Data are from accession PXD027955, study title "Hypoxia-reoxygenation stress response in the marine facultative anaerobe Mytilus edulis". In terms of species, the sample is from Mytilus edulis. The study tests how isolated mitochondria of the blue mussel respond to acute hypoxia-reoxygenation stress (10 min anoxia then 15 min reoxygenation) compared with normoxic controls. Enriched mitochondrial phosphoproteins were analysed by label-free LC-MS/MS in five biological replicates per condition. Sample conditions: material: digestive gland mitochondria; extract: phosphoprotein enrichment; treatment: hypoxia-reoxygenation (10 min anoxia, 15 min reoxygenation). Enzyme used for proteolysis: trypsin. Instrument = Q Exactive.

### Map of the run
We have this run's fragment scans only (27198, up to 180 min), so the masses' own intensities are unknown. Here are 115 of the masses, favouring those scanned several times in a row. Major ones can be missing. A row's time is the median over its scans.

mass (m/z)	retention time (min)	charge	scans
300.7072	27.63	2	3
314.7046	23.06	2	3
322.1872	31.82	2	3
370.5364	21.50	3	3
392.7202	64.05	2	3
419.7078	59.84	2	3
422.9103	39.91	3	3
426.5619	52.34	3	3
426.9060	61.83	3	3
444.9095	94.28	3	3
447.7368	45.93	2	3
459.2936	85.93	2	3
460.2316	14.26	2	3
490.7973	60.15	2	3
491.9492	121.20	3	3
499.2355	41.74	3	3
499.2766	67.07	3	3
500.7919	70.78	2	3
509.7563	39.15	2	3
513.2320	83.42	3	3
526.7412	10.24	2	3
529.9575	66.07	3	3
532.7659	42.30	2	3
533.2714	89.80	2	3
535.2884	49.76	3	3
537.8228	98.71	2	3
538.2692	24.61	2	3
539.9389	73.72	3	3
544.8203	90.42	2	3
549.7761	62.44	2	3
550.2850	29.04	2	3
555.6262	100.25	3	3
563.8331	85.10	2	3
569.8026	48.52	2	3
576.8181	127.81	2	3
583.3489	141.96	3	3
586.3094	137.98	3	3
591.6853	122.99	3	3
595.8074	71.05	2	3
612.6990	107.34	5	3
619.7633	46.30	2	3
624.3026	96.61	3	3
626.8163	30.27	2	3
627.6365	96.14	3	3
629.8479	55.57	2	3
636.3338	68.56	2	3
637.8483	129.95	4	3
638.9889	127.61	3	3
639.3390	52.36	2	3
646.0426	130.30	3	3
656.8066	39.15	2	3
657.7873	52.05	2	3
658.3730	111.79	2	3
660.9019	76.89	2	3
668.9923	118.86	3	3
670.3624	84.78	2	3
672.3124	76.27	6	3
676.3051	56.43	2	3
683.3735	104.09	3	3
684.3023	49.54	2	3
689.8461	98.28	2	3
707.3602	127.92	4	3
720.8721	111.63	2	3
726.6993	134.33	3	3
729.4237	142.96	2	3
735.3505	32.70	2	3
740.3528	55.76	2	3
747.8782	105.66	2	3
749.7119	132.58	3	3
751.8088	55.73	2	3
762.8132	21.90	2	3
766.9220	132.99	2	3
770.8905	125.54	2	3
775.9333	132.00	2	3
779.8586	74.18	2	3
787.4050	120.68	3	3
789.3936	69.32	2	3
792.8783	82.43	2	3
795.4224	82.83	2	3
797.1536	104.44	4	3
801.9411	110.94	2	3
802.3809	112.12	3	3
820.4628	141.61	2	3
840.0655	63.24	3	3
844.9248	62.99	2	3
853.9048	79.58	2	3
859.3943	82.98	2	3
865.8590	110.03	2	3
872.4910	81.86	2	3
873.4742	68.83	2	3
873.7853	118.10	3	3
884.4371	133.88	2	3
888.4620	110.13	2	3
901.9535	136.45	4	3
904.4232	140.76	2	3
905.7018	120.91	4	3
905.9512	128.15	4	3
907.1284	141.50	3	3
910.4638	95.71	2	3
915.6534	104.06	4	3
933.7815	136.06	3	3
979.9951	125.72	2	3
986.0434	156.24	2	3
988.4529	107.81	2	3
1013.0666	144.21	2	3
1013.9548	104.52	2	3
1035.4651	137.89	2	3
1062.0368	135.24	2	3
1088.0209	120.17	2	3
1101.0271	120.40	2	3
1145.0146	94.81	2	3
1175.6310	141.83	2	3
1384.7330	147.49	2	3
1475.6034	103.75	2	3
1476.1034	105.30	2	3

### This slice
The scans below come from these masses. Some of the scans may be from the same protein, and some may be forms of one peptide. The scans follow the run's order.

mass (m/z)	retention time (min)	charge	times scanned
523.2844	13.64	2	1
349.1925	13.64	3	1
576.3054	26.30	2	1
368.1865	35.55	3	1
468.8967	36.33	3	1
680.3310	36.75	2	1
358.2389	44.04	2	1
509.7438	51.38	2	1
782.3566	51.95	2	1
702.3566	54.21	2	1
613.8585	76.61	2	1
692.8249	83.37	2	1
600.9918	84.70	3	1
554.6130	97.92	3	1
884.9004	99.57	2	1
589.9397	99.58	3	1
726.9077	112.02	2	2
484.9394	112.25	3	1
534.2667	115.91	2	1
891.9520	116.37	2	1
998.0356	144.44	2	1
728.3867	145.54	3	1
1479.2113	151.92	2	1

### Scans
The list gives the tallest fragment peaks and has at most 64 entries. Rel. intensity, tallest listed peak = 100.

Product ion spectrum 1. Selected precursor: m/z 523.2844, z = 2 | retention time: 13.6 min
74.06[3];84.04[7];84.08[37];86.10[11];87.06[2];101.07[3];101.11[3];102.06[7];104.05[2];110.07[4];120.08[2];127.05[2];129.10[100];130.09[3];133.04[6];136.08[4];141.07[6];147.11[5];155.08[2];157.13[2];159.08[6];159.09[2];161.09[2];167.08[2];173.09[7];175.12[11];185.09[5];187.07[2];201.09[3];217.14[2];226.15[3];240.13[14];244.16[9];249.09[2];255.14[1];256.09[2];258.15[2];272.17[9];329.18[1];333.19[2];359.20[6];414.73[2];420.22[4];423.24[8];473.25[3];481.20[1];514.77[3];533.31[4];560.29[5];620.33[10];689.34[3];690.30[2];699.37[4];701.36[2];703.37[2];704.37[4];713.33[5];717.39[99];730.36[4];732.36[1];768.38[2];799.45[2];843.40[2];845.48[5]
ID: AEKPSLSGTR [high]
Source protein: 5MP1/2-like HEAT domain-containing protein (MEDL_25034, A0A8S3RS40)
Peaks accounted for: 74.06 [immonium T] | 84.04 [immonium E-18] | 84.08 [immonium K-17] | 86.10 [immonium L/I] | 101.11 [immonium K] | 102.06 [immonium E] | 173.09 [a2] | 175.12 [y1] | 201.09 [b2] | 240.13 [int LSG-18] | 258.15 [int LSG] | 329.18 [b3] | 333.19 [y3] | 359.20 [y7(2+)] | 414.73 [y8-17(2+)] | 420.22 [y4] | 423.24 [y8(2+)] | 514.77 [precursor-17(2+)] | 533.31 [y5] | 620.33 [y6] | 699.37 [y7-18] | 717.39 [y7] | 845.48 [y8]

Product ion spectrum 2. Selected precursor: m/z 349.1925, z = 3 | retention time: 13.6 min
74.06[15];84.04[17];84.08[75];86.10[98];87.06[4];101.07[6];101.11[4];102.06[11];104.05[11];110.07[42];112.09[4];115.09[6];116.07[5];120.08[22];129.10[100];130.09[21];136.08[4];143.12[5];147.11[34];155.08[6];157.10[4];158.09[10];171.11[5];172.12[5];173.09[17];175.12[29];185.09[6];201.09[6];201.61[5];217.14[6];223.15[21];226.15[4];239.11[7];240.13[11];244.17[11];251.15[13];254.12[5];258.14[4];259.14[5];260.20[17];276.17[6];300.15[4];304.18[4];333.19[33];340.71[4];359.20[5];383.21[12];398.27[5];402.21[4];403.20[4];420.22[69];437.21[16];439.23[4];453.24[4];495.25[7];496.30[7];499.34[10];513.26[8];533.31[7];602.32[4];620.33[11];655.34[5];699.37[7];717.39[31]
The same neutral mass as scan 1, in a different charge state and at about the same time. The peaks in common include scan 1's b2, y1, y3, y4, y5, y6, y7 and y7(2+).
ID: AEKPSLSGTR [high]
Source protein: 5MP1/2-like HEAT domain-containing protein (MEDL_25034, A0A8S3RS40)
Peaks accounted for: 74.06 [immonium T] | 84.04 [immonium E-18] | 84.08 [immonium K-17] | 86.10 [immonium L/I] | 101.11 [immonium K] | 102.06 [immonium E] | 112.09 [immonium R-17] | 158.09 [y1-17] | 173.09 [a2] | 175.12 [y1] | 201.09 [b2] | 201.61 [y4-18(2+)] | 240.13 [int LSG-18] | 258.14 [int LSG] | 259.14 [y2-17] | 276.17 [y2] | 333.19 [y3] | 359.20 [y7(2+)] | 402.21 [y4-18] | 403.20 [y4-17] | 420.22 [y4] | 495.25 [b5-18] | 513.26 [b5] | 533.31 [y5] | 602.32 [y6-18] | 620.33 [y6] | 699.37 [y7-18] | 717.39 [y7]

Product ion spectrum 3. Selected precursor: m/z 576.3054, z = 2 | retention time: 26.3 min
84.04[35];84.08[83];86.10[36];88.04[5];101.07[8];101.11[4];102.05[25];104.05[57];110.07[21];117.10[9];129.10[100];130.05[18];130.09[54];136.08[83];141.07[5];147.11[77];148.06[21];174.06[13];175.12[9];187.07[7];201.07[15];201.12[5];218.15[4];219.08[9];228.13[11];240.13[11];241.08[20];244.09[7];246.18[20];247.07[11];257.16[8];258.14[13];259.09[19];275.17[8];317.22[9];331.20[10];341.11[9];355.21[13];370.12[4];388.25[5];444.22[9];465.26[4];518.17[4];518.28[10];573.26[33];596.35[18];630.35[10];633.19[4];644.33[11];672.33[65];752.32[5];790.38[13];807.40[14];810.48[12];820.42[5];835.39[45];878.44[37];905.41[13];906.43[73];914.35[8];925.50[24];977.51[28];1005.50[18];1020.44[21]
ID: RGTEEVYAVK [high]
Source protein: Protein kinase C (MEDL_35234, A0A8S3SYU1)
Peaks accounted for: 84.04 [immonium E-18] | 84.08 [immonium K-17] | 101.11 [immonium K] | 102.05 [immonium E] | 129.10 [y1-18] | 130.09 [y1-17] | 136.08 [immonium Y] | 147.11 [y1] | 246.18 [y2] | 317.22 [y3] | 444.22 [b4] | 573.26 [b5] | 672.33 [b6] | 807.40 [a7] | 835.39 [b7] | 878.44 [a8] | 906.43 [b8] | 977.51 [a9] | 1005.50 [b9]

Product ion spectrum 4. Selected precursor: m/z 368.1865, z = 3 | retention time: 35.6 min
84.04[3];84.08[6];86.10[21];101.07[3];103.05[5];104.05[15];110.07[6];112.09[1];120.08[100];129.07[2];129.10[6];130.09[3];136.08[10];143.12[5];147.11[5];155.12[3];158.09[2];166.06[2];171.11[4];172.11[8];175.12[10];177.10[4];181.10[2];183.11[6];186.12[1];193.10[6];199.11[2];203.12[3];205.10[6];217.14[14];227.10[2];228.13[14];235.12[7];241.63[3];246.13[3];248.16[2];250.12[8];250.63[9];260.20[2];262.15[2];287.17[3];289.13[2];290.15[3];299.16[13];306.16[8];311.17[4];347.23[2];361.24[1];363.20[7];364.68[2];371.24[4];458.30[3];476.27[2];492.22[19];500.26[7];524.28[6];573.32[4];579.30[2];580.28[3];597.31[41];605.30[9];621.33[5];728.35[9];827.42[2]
ID: FGAVMPHTSR [high]
Source protein: MAGUK p55 subfamily member 6,MAGUK p55 subfamily member 2 (MEDL_13447, A0A8S3QQ05)
Peaks accounted for: 101.07 [int GA-28] | 104.05 [immonium M] | 110.07 [immonium H] | 112.09 [immonium R-17] | 120.08 [immonium F] | 129.07 [int GA] | 143.12 [int AV-28] | 158.09 [y1-17] | 171.11 [int AV] | 175.12 [y1] | 177.10 [a2] | 205.10 [b2] | 228.13 [int GAV] | 235.12 [int PH] | 241.63 [y4-18(2+)] | 250.63 [y4(2+)] | 262.15 [y2] | 290.15 [y5-18(2+)] | 299.16 [y5(2+)] | 363.20 [y3] | 364.68 [y6(2+)] | 500.26 [y4] | 579.30 [y5-18] | 580.28 [y5-17] | 597.31 [y5] | 728.35 [y6] | 827.42 [y7]

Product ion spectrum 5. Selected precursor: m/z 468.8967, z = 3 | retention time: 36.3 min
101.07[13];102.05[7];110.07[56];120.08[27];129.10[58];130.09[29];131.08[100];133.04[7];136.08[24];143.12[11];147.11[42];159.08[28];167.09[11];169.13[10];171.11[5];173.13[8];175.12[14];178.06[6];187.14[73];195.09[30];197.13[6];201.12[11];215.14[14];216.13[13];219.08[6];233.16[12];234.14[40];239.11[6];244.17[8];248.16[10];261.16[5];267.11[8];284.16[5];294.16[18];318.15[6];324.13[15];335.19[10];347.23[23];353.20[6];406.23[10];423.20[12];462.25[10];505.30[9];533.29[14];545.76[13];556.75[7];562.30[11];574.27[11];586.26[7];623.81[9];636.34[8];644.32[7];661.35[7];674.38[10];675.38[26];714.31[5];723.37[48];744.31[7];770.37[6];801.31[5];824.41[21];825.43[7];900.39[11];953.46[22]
ID: SAVGHEYQADLSK [high]
Source protein: CTTN (MEDL_12100, A0A8S3QNT9)
Peaks accounted for: 101.07 [immonium Q] | 102.05 [immonium E] | 110.07 [immonium H] | 129.10 [y1-18] | 130.09 [y1-17] | 131.08 [a2] | 136.08 [immonium Y] | 143.12 [int AV-28] | 147.11 [y1] | 159.08 [b2] | 167.09 [int GH-28] | 171.11 [int AV] | 173.13 [int LS-28] | 195.09 [int GH] | 201.12 [int LS] | 216.13 [y2-18] | 234.14 [y2] | 239.11 [int HE-28] | 267.11 [int HE] | 294.16 [int VGH] | 324.13 [int GHE] | 347.23 [y3] | 423.20 [int VGHE] | 462.25 [y4] | 533.29 [y5] | 545.76 [y9(2+)] | 574.27 [y10(2+)] | 623.81 [y11(2+)] | 644.32 [y6-17] | 661.35 [y6] | 824.41 [y7] | 953.46 [y8]

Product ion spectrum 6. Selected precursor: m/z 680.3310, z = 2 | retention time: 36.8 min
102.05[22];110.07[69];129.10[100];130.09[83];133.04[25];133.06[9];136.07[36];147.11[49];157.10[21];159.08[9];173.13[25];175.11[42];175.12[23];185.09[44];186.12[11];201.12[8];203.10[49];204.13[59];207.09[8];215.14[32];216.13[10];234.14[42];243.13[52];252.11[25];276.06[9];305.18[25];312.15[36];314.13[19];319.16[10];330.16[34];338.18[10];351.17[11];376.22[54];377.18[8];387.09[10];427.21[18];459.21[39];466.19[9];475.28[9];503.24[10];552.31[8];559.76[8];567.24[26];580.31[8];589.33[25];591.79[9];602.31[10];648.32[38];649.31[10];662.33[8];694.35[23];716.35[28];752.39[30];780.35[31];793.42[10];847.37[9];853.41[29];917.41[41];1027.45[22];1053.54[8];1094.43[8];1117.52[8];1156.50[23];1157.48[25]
ID: LESIHNVTM(+15.99)DGK [high]
Source protein: MAGUK p55 subfamily member 6,MAGUK p55 subfamily member 2 (MEDL_13447, A0A8S3QQ05)
Peaks accounted for: 102.05 [immonium E] | 110.07 [immonium H] | 129.10 [y1-18] | 130.09 [y1-17] | 147.11 [y1] | 186.12 [y2-18] | 204.13 [y2] | 215.14 [a2] | 243.13 [b2] | 312.15 [b3-18] | 319.16 [y3] | 330.16 [b3] | 338.18 [int SIH] | 351.17 [int HNV] | 427.21 [y8-64(2+)] | 459.21 [y8(2+)] | 466.19 [y4] | 503.24 [y5-64] | 552.31 [a5] | 567.24 [y5] | 580.31 [b5] | 602.31 [y6-64] | 694.35 [b6] | 716.35 [y7-64] | 780.35 [y7] | 793.42 [b7] | 853.41 [y8-64] | 917.41 [y8] | 1117.52 [y10]
Likely interfering peptide: TTEDC(+57.02)YNVAASK [z=2] - 203.10 [b2] | 234.14 [y2] | 305.18 [y3] | 376.22 [y4] | 475.28 [y5] | 589.33 [y6] | 752.39 [y7] | 1027.45 [y9]

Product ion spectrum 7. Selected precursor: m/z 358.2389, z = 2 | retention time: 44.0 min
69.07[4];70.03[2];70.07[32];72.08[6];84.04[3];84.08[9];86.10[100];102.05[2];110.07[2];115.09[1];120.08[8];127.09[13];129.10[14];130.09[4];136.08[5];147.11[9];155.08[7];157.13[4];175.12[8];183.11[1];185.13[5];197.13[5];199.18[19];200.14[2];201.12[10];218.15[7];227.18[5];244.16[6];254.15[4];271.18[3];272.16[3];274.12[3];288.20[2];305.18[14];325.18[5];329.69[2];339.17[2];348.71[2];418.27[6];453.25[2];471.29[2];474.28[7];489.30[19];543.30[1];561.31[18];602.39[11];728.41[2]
ID: ILALSAK [high]
Source protein: Protein kinase C (MEDL_35234, A0A8S3SYU1)
Peaks accounted for: 84.08 [immonium K-17] | 86.10 [immonium L/I] | 129.10 [y1-18] | 130.09 [y1-17] | 147.11 [y1] | 157.13 [int LA-28] | 185.13 [int LA] | 199.18 [a2] | 200.14 [y2-18] | 201.12 [y2-17] | 218.15 [y2] | 227.18 [b2] | 254.15 [int ALS-18] | 272.16 [int ALS] | 305.18 [y3] | 418.27 [y4] | 471.29 [y5-18] | 489.30 [y5] | 602.39 [y6]

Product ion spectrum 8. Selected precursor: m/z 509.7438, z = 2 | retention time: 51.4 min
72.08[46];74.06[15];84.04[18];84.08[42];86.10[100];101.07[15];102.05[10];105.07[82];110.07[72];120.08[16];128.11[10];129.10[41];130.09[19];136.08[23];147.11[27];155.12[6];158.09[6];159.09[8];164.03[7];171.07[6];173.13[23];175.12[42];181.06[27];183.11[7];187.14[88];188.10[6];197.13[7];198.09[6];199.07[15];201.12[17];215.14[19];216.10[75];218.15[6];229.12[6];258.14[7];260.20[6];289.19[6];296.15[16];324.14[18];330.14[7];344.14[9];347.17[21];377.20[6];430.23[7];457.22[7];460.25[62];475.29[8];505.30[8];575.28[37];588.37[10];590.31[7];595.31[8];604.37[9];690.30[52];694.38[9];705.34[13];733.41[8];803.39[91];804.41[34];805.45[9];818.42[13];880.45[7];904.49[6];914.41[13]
ID: SQLDDIGDR [high]
Source protein: MAGUK p55 subfamily member 6,MAGUK p55 subfamily member 2 (MEDL_13447, A0A8S3QQ05)
Peaks accounted for: 84.04 [immonium Q-17] | 86.10 [immonium L/I] | 101.07 [immonium Q] | 158.09 [y1-17] | 175.12 [y1] | 188.10 [a2] | 198.09 [b2-18] | 199.07 [b2-17] | 216.10 [b2] | 330.14 [y3-17] | 344.14 [int LDD] | 347.17 [y3] | 457.22 [y8-18(2+)] | 460.25 [y4] | 575.28 [y5] | 690.30 [y6] | 803.39 [y7] | 914.41 [y8-17]

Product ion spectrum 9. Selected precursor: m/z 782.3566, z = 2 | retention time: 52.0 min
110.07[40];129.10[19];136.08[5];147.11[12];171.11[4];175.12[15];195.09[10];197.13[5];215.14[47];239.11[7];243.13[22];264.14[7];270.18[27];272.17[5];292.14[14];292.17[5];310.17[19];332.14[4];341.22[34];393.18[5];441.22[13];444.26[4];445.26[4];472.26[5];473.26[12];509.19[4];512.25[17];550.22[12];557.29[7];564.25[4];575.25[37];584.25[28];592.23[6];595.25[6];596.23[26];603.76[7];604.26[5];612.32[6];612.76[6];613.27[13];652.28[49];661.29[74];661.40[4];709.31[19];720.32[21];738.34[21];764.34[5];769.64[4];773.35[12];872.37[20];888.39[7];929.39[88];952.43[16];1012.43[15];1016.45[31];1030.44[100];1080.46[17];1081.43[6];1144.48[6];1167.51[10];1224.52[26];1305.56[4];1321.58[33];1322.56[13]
ID: ELLQGAQEM(+15.99)EM(+15.99)PR [medium]
Source protein: Uncharacterized protein (MEDL_57897, A0A8S3UKT8), if the peptide is right
Peaks accounted for: 175.12 [y1] | 215.14 [a2] | 243.13 [b2] | 272.17 [y2] | 596.23 [y10-17(2+)] | 652.28 [y11-18(2+)] | 661.29 [y11(2+)] | 709.31 [y12-17(2+)] | 773.35 [precursor-18(2+)] | 888.39 [y7-64] | 1016.45 [b9] | 1080.46 [y9] | 1321.58 [y11]

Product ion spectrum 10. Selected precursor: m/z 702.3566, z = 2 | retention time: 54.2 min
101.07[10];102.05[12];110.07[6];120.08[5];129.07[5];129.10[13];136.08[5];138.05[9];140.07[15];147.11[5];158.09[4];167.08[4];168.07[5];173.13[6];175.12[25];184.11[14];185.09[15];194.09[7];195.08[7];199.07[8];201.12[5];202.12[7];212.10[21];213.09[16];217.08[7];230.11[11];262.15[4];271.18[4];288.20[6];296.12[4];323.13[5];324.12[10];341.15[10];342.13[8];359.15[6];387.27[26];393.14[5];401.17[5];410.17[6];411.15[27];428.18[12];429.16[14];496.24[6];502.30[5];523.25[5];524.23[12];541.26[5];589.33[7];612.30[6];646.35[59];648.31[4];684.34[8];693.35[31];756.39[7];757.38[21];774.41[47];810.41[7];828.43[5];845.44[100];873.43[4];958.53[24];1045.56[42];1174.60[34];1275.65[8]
ID: QTESLAQGSDVIR [high]
Source protein: Uncharacterized protein (MEDL_68089, A0A8S3VFN7)
Peaks accounted for: 101.07 [a1] | 102.05 [immonium E] | 158.09 [y1-17] | 173.13 [int SL-28] | 175.12 [y1] | 199.07 [int ES-18] | 201.12 [int SL] | 202.12 [a2] | 212.10 [b2-18] | 213.09 [b2-17] | 217.08 [int ES] | 230.11 [b2] | 271.18 [y2-17] | 288.20 [y2] | 341.15 [b3-18] | 342.13 [b3-17] | 359.15 [b3] | 387.27 [y3] | 428.18 [b4-18] | 429.16 [b4-17] | 502.30 [y4] | 541.26 [b5-18] | 589.33 [y5] | 612.30 [b6-18] | 646.35 [y6] | 693.35 [precursor-18(2+)] | 756.39 [y7-18] | 757.38 [y7-17] | 774.41 [y7] | 845.44 [y8] | 958.53 [y9] | 1045.56 [y10] | 1174.60 [y11] | 1275.65 [y12]

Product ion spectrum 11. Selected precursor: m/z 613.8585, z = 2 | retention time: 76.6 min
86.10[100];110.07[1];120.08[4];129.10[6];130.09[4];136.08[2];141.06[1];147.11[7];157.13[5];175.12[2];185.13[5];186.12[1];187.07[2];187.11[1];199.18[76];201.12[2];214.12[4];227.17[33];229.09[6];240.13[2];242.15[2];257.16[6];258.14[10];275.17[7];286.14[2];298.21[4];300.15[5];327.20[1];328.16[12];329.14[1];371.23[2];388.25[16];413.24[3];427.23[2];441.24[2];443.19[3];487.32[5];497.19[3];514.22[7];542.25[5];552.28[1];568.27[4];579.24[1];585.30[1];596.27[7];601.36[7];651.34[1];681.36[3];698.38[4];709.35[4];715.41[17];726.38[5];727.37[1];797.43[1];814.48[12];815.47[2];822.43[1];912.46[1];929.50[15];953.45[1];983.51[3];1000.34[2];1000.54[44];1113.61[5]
ID: LLADVNNVIQK [high]
Source protein: MAGUK p55 subfamily member 6,MAGUK p55 subfamily member 2 (MEDL_13447, A0A8S3QQ05)
Peaks accounted for: 86.10 [immonium L/I] | 129.10 [y1-18] | 130.09 [y1-17] | 147.11 [y1] | 157.13 [int LA-28] | 185.13 [int LA] | 186.12 [int VN-28] | 187.07 [int AD] | 199.18 [a2] | 214.12 [int VN] | 227.17 [b2] | 229.09 [int NN] | 242.15 [int IQ] | 257.16 [y2-18] | 258.14 [y2-17] | 275.17 [y2] | 286.14 [int ADV] | 298.21 [b3] | 300.15 [int LAD] | 327.20 [int NVI] | 328.16 [int VNN] | 329.14 [int DVN] | 371.23 [y3-17] | 388.25 [y3] | 413.24 [b4] | 427.23 [int VNNV] | 441.24 [int NNVI] | 443.19 [int DVNN] | 487.32 [y4] | 601.36 [y5] | 698.38 [y6-17] | 715.41 [y6] | 814.48 [y7] | 822.43 [b8-17] | 929.50 [y8] | 983.51 [y9-17] | 1000.54 [y9]

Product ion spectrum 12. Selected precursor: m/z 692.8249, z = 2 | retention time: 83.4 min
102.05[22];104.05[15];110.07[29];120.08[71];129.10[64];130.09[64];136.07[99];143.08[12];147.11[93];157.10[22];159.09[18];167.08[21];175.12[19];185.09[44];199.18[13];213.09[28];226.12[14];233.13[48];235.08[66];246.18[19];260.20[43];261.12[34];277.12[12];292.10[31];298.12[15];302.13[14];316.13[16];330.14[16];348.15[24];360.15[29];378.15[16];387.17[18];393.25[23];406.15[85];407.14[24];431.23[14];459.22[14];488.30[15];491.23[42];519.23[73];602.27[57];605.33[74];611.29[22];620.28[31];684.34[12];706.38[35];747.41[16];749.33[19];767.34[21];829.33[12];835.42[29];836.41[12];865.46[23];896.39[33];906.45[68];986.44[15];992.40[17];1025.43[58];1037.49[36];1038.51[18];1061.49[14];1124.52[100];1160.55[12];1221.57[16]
ID: YPSMAETPDFVK [high]
Source protein: Uncharacterized protein (MEDL_57897, A0A8S3UKT8)
Peaks accounted for: 102.05 [immonium E] | 104.05 [immonium M] | 120.08 [immonium F] | 129.10 [y1-18] | 130.09 [y1-17] | 136.07 [immonium Y] | 147.11 [y1] | 157.10 [int PS-28] | 167.08 [int PS-18] | 185.09 [int PS] | 213.09 [int PD] | 233.13 [a2] | 246.18 [y2] | 261.12 [b2] | 298.12 [int PSM-18] | 302.13 [int AET] | 316.13 [int PSM] | 330.14 [b3-18] | 348.15 [b3] | 360.15 [int PDF] | 387.17 [int PSMA] | 393.25 [y3] | 459.22 [int PDFV] | 605.33 [y5] | 611.29 [y11(2+)] | 706.38 [y6] | 835.42 [y7] | 906.45 [y8] | 992.40 [b9] | 1037.49 [y9] | 1124.52 [y10] | 1221.57 [y11]

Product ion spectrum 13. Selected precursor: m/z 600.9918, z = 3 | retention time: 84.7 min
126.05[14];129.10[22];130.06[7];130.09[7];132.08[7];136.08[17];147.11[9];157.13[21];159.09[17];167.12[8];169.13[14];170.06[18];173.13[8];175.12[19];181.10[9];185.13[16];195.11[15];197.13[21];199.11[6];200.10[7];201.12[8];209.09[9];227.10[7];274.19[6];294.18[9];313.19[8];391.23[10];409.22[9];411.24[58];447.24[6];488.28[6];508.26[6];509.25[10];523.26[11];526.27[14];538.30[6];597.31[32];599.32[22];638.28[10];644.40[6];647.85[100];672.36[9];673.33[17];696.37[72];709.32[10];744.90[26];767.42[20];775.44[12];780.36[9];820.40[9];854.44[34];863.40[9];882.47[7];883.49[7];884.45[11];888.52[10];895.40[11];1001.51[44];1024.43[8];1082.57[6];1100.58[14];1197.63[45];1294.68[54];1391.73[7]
ID: LAQPPPPVFSAVADHVR [fairly high]
Source protein: MAGUK p55 subfamily member 6,MAGUK p55 subfamily member 2 (MEDL_13447, A0A8S3QQ05)
Peaks accounted for: 157.13 [a2] | 167.12 [b2-18] | 169.13 [int PV-28] | 175.12 [y1] | 185.13 [b2] | 195.11 [int PP] | 197.13 [int PV] | 200.10 [int AQ] | 274.19 [y2] | 294.18 [int PPV] | 313.19 [b3] | 391.23 [int PPPV] | 411.24 [y3] | 488.28 [int PPPPV] | 508.26 [y4-18] | 509.25 [y4-17] | 526.27 [y4] | 538.30 [int PPPVF] | 597.31 [y5] | 599.32 [y11(2+)] | 647.85 [y12(2+)] | 696.37 [y6] | 744.90 [y14(2+)] | 767.42 [y7] | 854.44 [y8] | 1001.51 [y9] | 1082.57 [y10-18] | 1100.58 [y10] | 1197.63 [y11] | 1294.68 [y12] | 1391.73 [y13]

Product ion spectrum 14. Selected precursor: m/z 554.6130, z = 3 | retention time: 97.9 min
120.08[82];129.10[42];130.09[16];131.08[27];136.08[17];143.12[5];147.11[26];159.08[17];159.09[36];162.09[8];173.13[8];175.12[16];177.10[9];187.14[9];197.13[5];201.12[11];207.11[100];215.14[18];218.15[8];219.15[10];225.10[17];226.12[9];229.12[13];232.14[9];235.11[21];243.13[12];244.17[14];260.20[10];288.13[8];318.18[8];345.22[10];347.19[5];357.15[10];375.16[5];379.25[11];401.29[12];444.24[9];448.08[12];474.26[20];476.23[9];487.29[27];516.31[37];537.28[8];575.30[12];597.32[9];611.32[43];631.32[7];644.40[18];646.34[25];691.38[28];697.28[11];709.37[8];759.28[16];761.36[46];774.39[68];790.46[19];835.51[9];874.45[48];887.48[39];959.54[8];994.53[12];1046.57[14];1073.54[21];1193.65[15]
ID: SALESTWLYHEIGR [high]
Source protein: Outer dynein arm-docking complex subunit 4 (MEDL_23342, A0A8S3RRN9)
Peaks accounted for: 131.08 [a2] | 136.08 [immonium Y] | 159.08 [b2] | 159.09 [immonium W] | 175.12 [y1] | 232.14 [y2] | 244.17 [a3] | 345.22 [y3] | 357.15 [int STW-18] | 375.16 [int STW] | 444.24 [y7(2+)] | 474.26 [y4] | 537.28 [y8(2+)] | 611.32 [y5] | 631.32 [y10(2+)] | 774.39 [y6] | 887.48 [y7] | 1073.54 [y8]

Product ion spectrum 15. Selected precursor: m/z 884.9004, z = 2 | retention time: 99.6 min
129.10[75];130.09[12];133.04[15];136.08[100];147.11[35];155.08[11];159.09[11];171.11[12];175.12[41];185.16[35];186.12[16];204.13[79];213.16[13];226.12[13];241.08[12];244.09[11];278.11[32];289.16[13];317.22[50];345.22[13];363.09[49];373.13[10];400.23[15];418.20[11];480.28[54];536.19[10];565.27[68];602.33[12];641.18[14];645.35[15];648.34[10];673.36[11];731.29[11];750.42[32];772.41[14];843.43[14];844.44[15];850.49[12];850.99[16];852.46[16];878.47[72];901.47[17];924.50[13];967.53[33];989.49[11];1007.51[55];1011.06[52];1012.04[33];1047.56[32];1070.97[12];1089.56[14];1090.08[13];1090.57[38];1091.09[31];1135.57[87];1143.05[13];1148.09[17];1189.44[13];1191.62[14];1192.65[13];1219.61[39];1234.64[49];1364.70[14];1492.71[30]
ID: C(+57.02)SDYDKFC(+57.02)LVYLGK picked at isotope +1 [fairly high]
Source protein: Uncharacterized protein (MEDL_57897, A0A8S3UKT8)
Peaks accounted for: 129.10 [y1-18] | 130.09 [y1-17] | 133.04 [a1] | 136.08 [immonium Y] | 147.11 [y1] | 186.12 [y2-18] | 204.13 [y2] | 317.22 [y3] | 363.09 [b3] | 480.28 [y4] | 641.18 [b5] | 852.46 [y7]

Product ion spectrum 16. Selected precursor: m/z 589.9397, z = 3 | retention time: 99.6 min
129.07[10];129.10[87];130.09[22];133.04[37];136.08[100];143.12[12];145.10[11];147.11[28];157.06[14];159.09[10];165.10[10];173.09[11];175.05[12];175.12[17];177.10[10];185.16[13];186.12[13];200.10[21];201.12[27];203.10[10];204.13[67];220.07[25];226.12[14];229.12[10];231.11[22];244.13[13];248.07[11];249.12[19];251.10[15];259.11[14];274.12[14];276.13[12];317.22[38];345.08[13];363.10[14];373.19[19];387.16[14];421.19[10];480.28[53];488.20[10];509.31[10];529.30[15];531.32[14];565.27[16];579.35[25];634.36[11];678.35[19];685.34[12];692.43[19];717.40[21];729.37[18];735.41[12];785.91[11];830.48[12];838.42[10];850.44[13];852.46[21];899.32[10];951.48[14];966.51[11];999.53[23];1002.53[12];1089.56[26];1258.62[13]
ID: C(+57.02)SDYDKFC(+57.02)LVYLGK [high]
Source protein: Uncharacterized protein (MEDL_57897, A0A8S3UKT8)
Peaks accounted for: 129.10 [y1-18] | 130.09 [y1-17] | 133.04 [a1] | 136.08 [immonium Y] | 147.11 [y1] | 186.12 [y2-18] | 204.13 [y2] | 220.07 [a2] | 244.13 [int DK] | 248.07 [b2] | 274.12 [int C(+57.02)L] | 317.22 [y3] | 345.08 [b3-18] | 363.10 [b3] | 373.19 [int C(+57.02)LV] | 421.19 [int FC(+57.02)L] | 480.28 [y4] | 579.35 [y5] | 692.43 [y6] | 852.46 [y7] | 899.32 [b7-17] | 999.53 [y8]

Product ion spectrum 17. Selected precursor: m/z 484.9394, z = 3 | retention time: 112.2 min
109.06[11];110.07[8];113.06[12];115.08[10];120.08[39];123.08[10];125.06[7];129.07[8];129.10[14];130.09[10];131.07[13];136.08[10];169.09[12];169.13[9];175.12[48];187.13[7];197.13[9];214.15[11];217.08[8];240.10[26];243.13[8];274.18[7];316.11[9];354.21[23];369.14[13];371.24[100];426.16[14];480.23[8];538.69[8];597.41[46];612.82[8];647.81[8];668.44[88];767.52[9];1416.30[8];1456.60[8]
ID: EQEGELVALIPVR [high]
Source protein: Transmembrane protein 106B (MEDL_59331, A0A8S3UN98)
Peaks accounted for: 169.13 [int PV-28] | 175.12 [y1] | 197.13 [int PV] | 240.10 [b2-18] | 243.13 [int EL] | 274.18 [y2] | 316.11 [int EGE] | 354.21 [y3-17] | 369.14 [b3-18] | 371.24 [y3] | 426.16 [b4-18] | 597.41 [y5] | 668.44 [y6] | 767.52 [y7]

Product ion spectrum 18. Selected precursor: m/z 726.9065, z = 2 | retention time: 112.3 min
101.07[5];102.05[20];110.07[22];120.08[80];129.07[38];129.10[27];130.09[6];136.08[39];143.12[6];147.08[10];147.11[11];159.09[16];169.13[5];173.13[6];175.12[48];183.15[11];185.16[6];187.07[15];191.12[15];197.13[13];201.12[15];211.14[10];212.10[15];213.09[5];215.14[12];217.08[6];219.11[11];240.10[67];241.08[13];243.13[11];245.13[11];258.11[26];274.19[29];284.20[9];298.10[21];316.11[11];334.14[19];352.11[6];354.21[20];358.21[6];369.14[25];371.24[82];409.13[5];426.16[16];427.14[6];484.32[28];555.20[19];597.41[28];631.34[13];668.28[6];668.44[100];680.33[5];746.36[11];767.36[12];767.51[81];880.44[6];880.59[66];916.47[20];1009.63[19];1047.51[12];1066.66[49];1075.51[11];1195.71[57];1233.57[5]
The same neutral mass as scan 17, in a different charge state and at about the same time. Shared peaks include that scan's y1, y2, y3, y5, y6 and y7.
ID: EQEGELVALIPVR [high]
Source protein: Transmembrane protein 106B (MEDL_59331, A0A8S3UN98)
Peaks accounted for: 101.07 [immonium Q] | 102.05 [a1] | 169.13 [int PV-28] | 175.12 [y1] | 183.15 [int IP-28] | 187.07 [int EG] | 197.13 [int PV] | 211.14 [int IP] | 215.14 [int EL-28] | 240.10 [b2-18] | 241.08 [b2-17] | 243.13 [int EL] | 258.11 [b2] | 274.19 [y2] | 284.20 [int LVA] | 298.10 [int EGE-18] | 316.11 [int EGE] | 354.21 [y3-17] | 369.14 [b3-18] | 371.24 [y3] | 426.16 [b4-18] | 427.14 [b4-17] | 484.32 [y4] | 555.20 [b5-18] | 597.41 [y5] | 668.28 [b6-18] | 668.44 [y6] | 767.36 [b7-18] | 767.51 [y7] | 880.59 [y8] | 1009.63 [y9] | 1066.66 [y10] | 1195.71 [y11]

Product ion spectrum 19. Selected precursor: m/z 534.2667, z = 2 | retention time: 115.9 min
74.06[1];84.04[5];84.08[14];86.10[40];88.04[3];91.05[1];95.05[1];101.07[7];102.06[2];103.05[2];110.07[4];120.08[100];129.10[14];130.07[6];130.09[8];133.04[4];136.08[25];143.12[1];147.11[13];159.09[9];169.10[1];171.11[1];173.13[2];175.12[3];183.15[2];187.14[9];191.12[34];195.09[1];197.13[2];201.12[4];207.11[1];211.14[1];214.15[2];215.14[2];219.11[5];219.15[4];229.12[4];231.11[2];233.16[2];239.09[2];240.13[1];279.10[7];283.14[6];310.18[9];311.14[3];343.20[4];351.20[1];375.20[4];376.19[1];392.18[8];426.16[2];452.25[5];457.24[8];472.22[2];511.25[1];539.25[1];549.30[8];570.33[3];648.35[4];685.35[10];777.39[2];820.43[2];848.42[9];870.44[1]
ID: AFYDIFYK picked at isotope +1 [high]
Source protein: 5MP1/2-like HEAT domain-containing protein (MEDL_25034, A0A8S3RS40)
Peaks accounted for: 84.08 [immonium K-17] | 86.10 [immonium L/I] | 88.04 [immonium D] | 120.08 [immonium F] | 129.10 [y1-18] | 130.09 [y1-17] | 136.08 [immonium Y] | 147.11 [y1] | 191.12 [a2] | 201.12 [int DI-28] | 219.11 [b2] | 229.12 [int DI] | 279.10 [int YD] | 283.14 [int FY-28] | 310.18 [y2] | 311.14 [int FY] | 392.18 [int YDI] | 426.16 [int FYD] | 457.24 [y3] | 539.25 [int FYDI] | 570.33 [y4] | 685.35 [y5] | 848.42 [y6]

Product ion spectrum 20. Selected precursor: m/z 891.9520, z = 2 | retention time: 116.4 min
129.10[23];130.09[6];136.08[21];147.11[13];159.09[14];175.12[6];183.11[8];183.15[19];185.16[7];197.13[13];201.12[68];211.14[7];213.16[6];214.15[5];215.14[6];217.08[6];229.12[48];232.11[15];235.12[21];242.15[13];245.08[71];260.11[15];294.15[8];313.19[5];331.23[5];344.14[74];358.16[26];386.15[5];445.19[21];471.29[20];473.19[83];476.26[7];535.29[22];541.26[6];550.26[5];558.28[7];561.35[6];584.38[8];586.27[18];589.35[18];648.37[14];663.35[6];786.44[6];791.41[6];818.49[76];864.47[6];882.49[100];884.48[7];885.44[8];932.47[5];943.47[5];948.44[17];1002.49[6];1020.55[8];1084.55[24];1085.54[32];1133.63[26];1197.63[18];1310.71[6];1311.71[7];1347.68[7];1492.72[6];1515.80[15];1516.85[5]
ID: DLDEILSDPHIGALM(+15.99)K [high]
Source protein: MAGUK p55 subfamily member 6,MAGUK p55 subfamily member 2 (MEDL_13447, A0A8S3QQ05)
Peaks accounted for: 129.10 [y1-18] | 130.09 [y1-17] | 147.11 [y1] | 201.12 [a2] | 217.08 [int DE-28] | 229.12 [b2] | 235.12 [int PH] | 242.15 [int IGA] | 245.08 [int DE] | 294.15 [y2] | 344.14 [b3] | 358.16 [int LDE] | 445.19 [a4] | 471.29 [y5-64] | 473.19 [b4] | 476.26 [int PHIGA] | 535.29 [y5] | 558.28 [a5] | 584.38 [y6-64] | 586.27 [b5] | 589.35 [int PHIGAL] | 648.37 [y6] | 818.49 [y8-64] | 882.49 [y8] | 1020.55 [y10-64] | 1084.55 [y10] | 1133.63 [y11-64] | 1197.63 [y11] | 1310.71 [y12] | 1311.71 [y12 13C]

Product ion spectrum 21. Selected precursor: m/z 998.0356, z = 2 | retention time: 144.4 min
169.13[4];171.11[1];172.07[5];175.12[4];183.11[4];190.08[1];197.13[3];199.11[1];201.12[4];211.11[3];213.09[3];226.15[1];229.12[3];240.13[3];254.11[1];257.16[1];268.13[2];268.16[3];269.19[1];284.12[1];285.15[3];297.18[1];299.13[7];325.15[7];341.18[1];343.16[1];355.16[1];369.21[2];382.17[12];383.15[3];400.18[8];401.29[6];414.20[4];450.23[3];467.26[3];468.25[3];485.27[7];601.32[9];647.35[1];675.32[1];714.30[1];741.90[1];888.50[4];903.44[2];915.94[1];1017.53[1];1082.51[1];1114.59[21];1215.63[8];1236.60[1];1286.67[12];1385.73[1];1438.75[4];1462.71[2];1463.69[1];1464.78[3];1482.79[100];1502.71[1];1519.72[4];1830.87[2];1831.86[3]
ID: EVNGIPVATPEQLMDIIR [high]
Source protein: MAGUK p55 subfamily member 6,MAGUK p55 subfamily member 2 (MEDL_13447, A0A8S3QQ05)
Peaks accounted for: 169.13 [int PV-28] | 171.11 [int GI] | 172.07 [int NG] | 175.12 [y1] | 197.13 [int PV] | 199.11 [int TP] | 201.12 [a2] | 211.11 [b2-18] | 229.12 [b2] | 268.16 [int GIP] | 285.15 [int NGI] | 325.15 [b3-18] | 343.16 [b3] | 355.16 [int PEQ] | 369.21 [int PVAT] | 382.17 [b4-18] | 383.15 [b4-17] | 400.18 [b4] | 401.29 [y3] | 468.25 [int PEQL] | 647.35 [y5] | 741.90 [y13(2+)] | 888.50 [y7] | 1017.53 [y8] | 1114.59 [y9] | 1215.63 [y10] | 1286.67 [y11] | 1385.73 [y12] | 1462.71 [b14-17] | 1464.78 [y13-18] | 1482.79 [y13]

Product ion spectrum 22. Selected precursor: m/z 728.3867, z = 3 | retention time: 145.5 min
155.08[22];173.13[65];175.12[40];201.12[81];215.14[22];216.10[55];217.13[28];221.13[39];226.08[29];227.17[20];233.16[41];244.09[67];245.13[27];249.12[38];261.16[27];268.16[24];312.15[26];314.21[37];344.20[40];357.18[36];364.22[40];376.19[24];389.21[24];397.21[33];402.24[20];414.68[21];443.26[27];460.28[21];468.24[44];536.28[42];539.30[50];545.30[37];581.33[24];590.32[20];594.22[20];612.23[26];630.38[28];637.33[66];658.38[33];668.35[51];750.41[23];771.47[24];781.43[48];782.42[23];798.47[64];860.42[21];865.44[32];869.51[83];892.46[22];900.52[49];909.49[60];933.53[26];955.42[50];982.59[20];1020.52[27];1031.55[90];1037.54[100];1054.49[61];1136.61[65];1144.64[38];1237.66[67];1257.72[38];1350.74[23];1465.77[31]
ID: TAEYM(+15.99)PFVVFIAAPGIEALK [fairly high]
Source protein: MAGUK p55 subfamily member 6,MAGUK p55 subfamily member 2 (MEDL_13447, A0A8S3QQ05)
Peaks accounted for: 155.08 [b2-18] | 268.16 [int PGI] | 314.21 [y3-17] | 344.20 [int PFV] | 364.22 [y7(2+)] | 397.21 [int PGIE] | 443.26 [int PFVV] | 460.28 [y4] | 468.24 [int PGIEA] | 581.33 [int PGIEAL] | 594.22 [b5-18] | 612.23 [b5] | 630.38 [y6] | 798.47 [y8] | 869.51 [y9] | 955.42 [b8] | 982.59 [y10] | 1054.49 [b9]

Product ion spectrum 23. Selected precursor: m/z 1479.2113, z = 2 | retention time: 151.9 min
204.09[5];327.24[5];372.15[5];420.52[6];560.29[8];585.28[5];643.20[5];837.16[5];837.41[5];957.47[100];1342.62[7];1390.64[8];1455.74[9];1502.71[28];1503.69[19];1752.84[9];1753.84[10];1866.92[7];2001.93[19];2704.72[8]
ID: DAGLTFSDGDILHILTSEDPNWWQAR [low]
Source protein: MAGUK p55 subfamily member 6,MAGUK p55 subfamily member 2 (MEDL_13447, A0A8S3QQ05), if the peptide is right
Peaks accounted for: 560.29 [y4] | 957.47 [y7] | 1342.62 [b13] | 1455.74 [b14] | 1502.71 [y12] | 1752.84 [y14] | 1753.84 [y14 13C]

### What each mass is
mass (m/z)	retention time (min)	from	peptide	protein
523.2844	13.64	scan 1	AEKPSLSGTR	5MP1/2-like HEAT domain-containing protein (A0A8S3RS40)
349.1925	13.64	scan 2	AEKPSLSGTR	5MP1/2-like HEAT domain-containing protein (A0A8S3RS40)
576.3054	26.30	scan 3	RGTEEVYAVK	Protein kinase C (A0A8S3SYU1)
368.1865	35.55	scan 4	FGAVMPHTSR	MAGUK p55 subfamily member 6,MAGUK p55 subfamily member 2 (A0A8S3QQ05)
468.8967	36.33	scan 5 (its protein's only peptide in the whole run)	SAVGHEYQADLSK	CTTN (A0A8S3QNT9) (rests on one peptide)
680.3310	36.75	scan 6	LESIHNVTM(+15.99)DGK	MAGUK p55 subfamily member 6,MAGUK p55 subfamily member 2 (A0A8S3QQ05)
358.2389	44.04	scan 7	ILALSAK	Protein kinase C (A0A8S3SYU1)
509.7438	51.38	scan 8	SQLDDIGDR	MAGUK p55 subfamily member 6,MAGUK p55 subfamily member 2 (A0A8S3QQ05)
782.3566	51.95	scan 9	ELLQGAQEM(+15.99)EM(+15.99)PR (uncertain)	Uncharacterized protein (A0A8S3UKT8), if the peptide is right
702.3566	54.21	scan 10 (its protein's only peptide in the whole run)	QTESLAQGSDVIR	Uncharacterized protein (A0A8S3VFN7) (rests on one peptide)
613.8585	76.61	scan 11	LLADVNNVIQK	MAGUK p55 subfamily member 6,MAGUK p55 subfamily member 2 (A0A8S3QQ05)
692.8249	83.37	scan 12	YPSMAETPDFVK	Uncharacterized protein (A0A8S3UKT8)
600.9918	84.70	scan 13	LAQPPPPVFSAVADHVR	MAGUK p55 subfamily member 6,MAGUK p55 subfamily member 2 (A0A8S3QQ05)
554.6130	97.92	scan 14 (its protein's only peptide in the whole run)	SALESTWLYHEIGR	Outer dynein arm-docking complex subunit 4 (A0A8S3RRN9) (rests on one peptide)
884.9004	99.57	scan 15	C(+57.02)SDYDKFC(+57.02)LVYLGK picked at isotope +1	Uncharacterized protein (A0A8S3UKT8)
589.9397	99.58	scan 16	C(+57.02)SDYDKFC(+57.02)LVYLGK	Uncharacterized protein (A0A8S3UKT8)
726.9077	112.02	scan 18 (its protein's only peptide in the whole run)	EQEGELVALIPVR	Transmembrane protein 106B (A0A8S3UN98) (rests on one peptide)
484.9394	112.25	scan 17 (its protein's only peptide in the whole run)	EQEGELVALIPVR	Transmembrane protein 106B (A0A8S3UN98) (rests on one peptide)
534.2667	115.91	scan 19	AFYDIFYK picked at isotope +1	5MP1/2-like HEAT domain-containing protein (A0A8S3RS40)
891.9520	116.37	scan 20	DLDEILSDPHIGALM(+15.99)K	MAGUK p55 subfamily member 6,MAGUK p55 subfamily member 2 (A0A8S3QQ05)
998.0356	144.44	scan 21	EVNGIPVATPEQLMDIIR	MAGUK p55 subfamily member 6,MAGUK p55 subfamily member 2 (A0A8S3QQ05)
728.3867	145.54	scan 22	TAEYM(+15.99)PFVVFIAAPGIEALK	MAGUK p55 subfamily member 6,MAGUK p55 subfamily member 2 (A0A8S3QQ05)
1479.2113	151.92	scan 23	DAGLTFSDGDILHILTSEDPNWWQAR (uncertain)	MAGUK p55 subfamily member 6,MAGUK p55 subfamily member 2 (A0A8S3QQ05), if the peptide is right

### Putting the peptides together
- Scans 1, 2 and 19: 2 peptides of 5MP1/2-like HEAT domain-containing protein (MEDL_25034, A0A8S3RS40). These scans cover residues 5-14 and 113-120 of its 313 residues.
- Scans 3 and 7: 2 peptides of Protein kinase C (MEDL_35234, A0A8S3SYU1). These scans cover residues 394-403 and 425-431 of its 712 residues.
- Scans 4, 6, 8, 11, 13, 20, 21 and 22: 8 peptides of MAGUK p55 subfamily member 6,MAGUK p55 subfamily member 2 (MEDL_13447, A0A8S3QQ05). These scans cover residues 21-29, 75-85, 94-109, 129-145, 194-211, 385-394, 438-449 and 465-484 of its 569 residues. Scan 23 may belong here too.
- Scans 12, 15 and 16: 2 peptides of Uncharacterized protein (MEDL_57897, A0A8S3UKT8). These scans cover residues 95-120 of its 181 residues. Scan 9 may belong here too.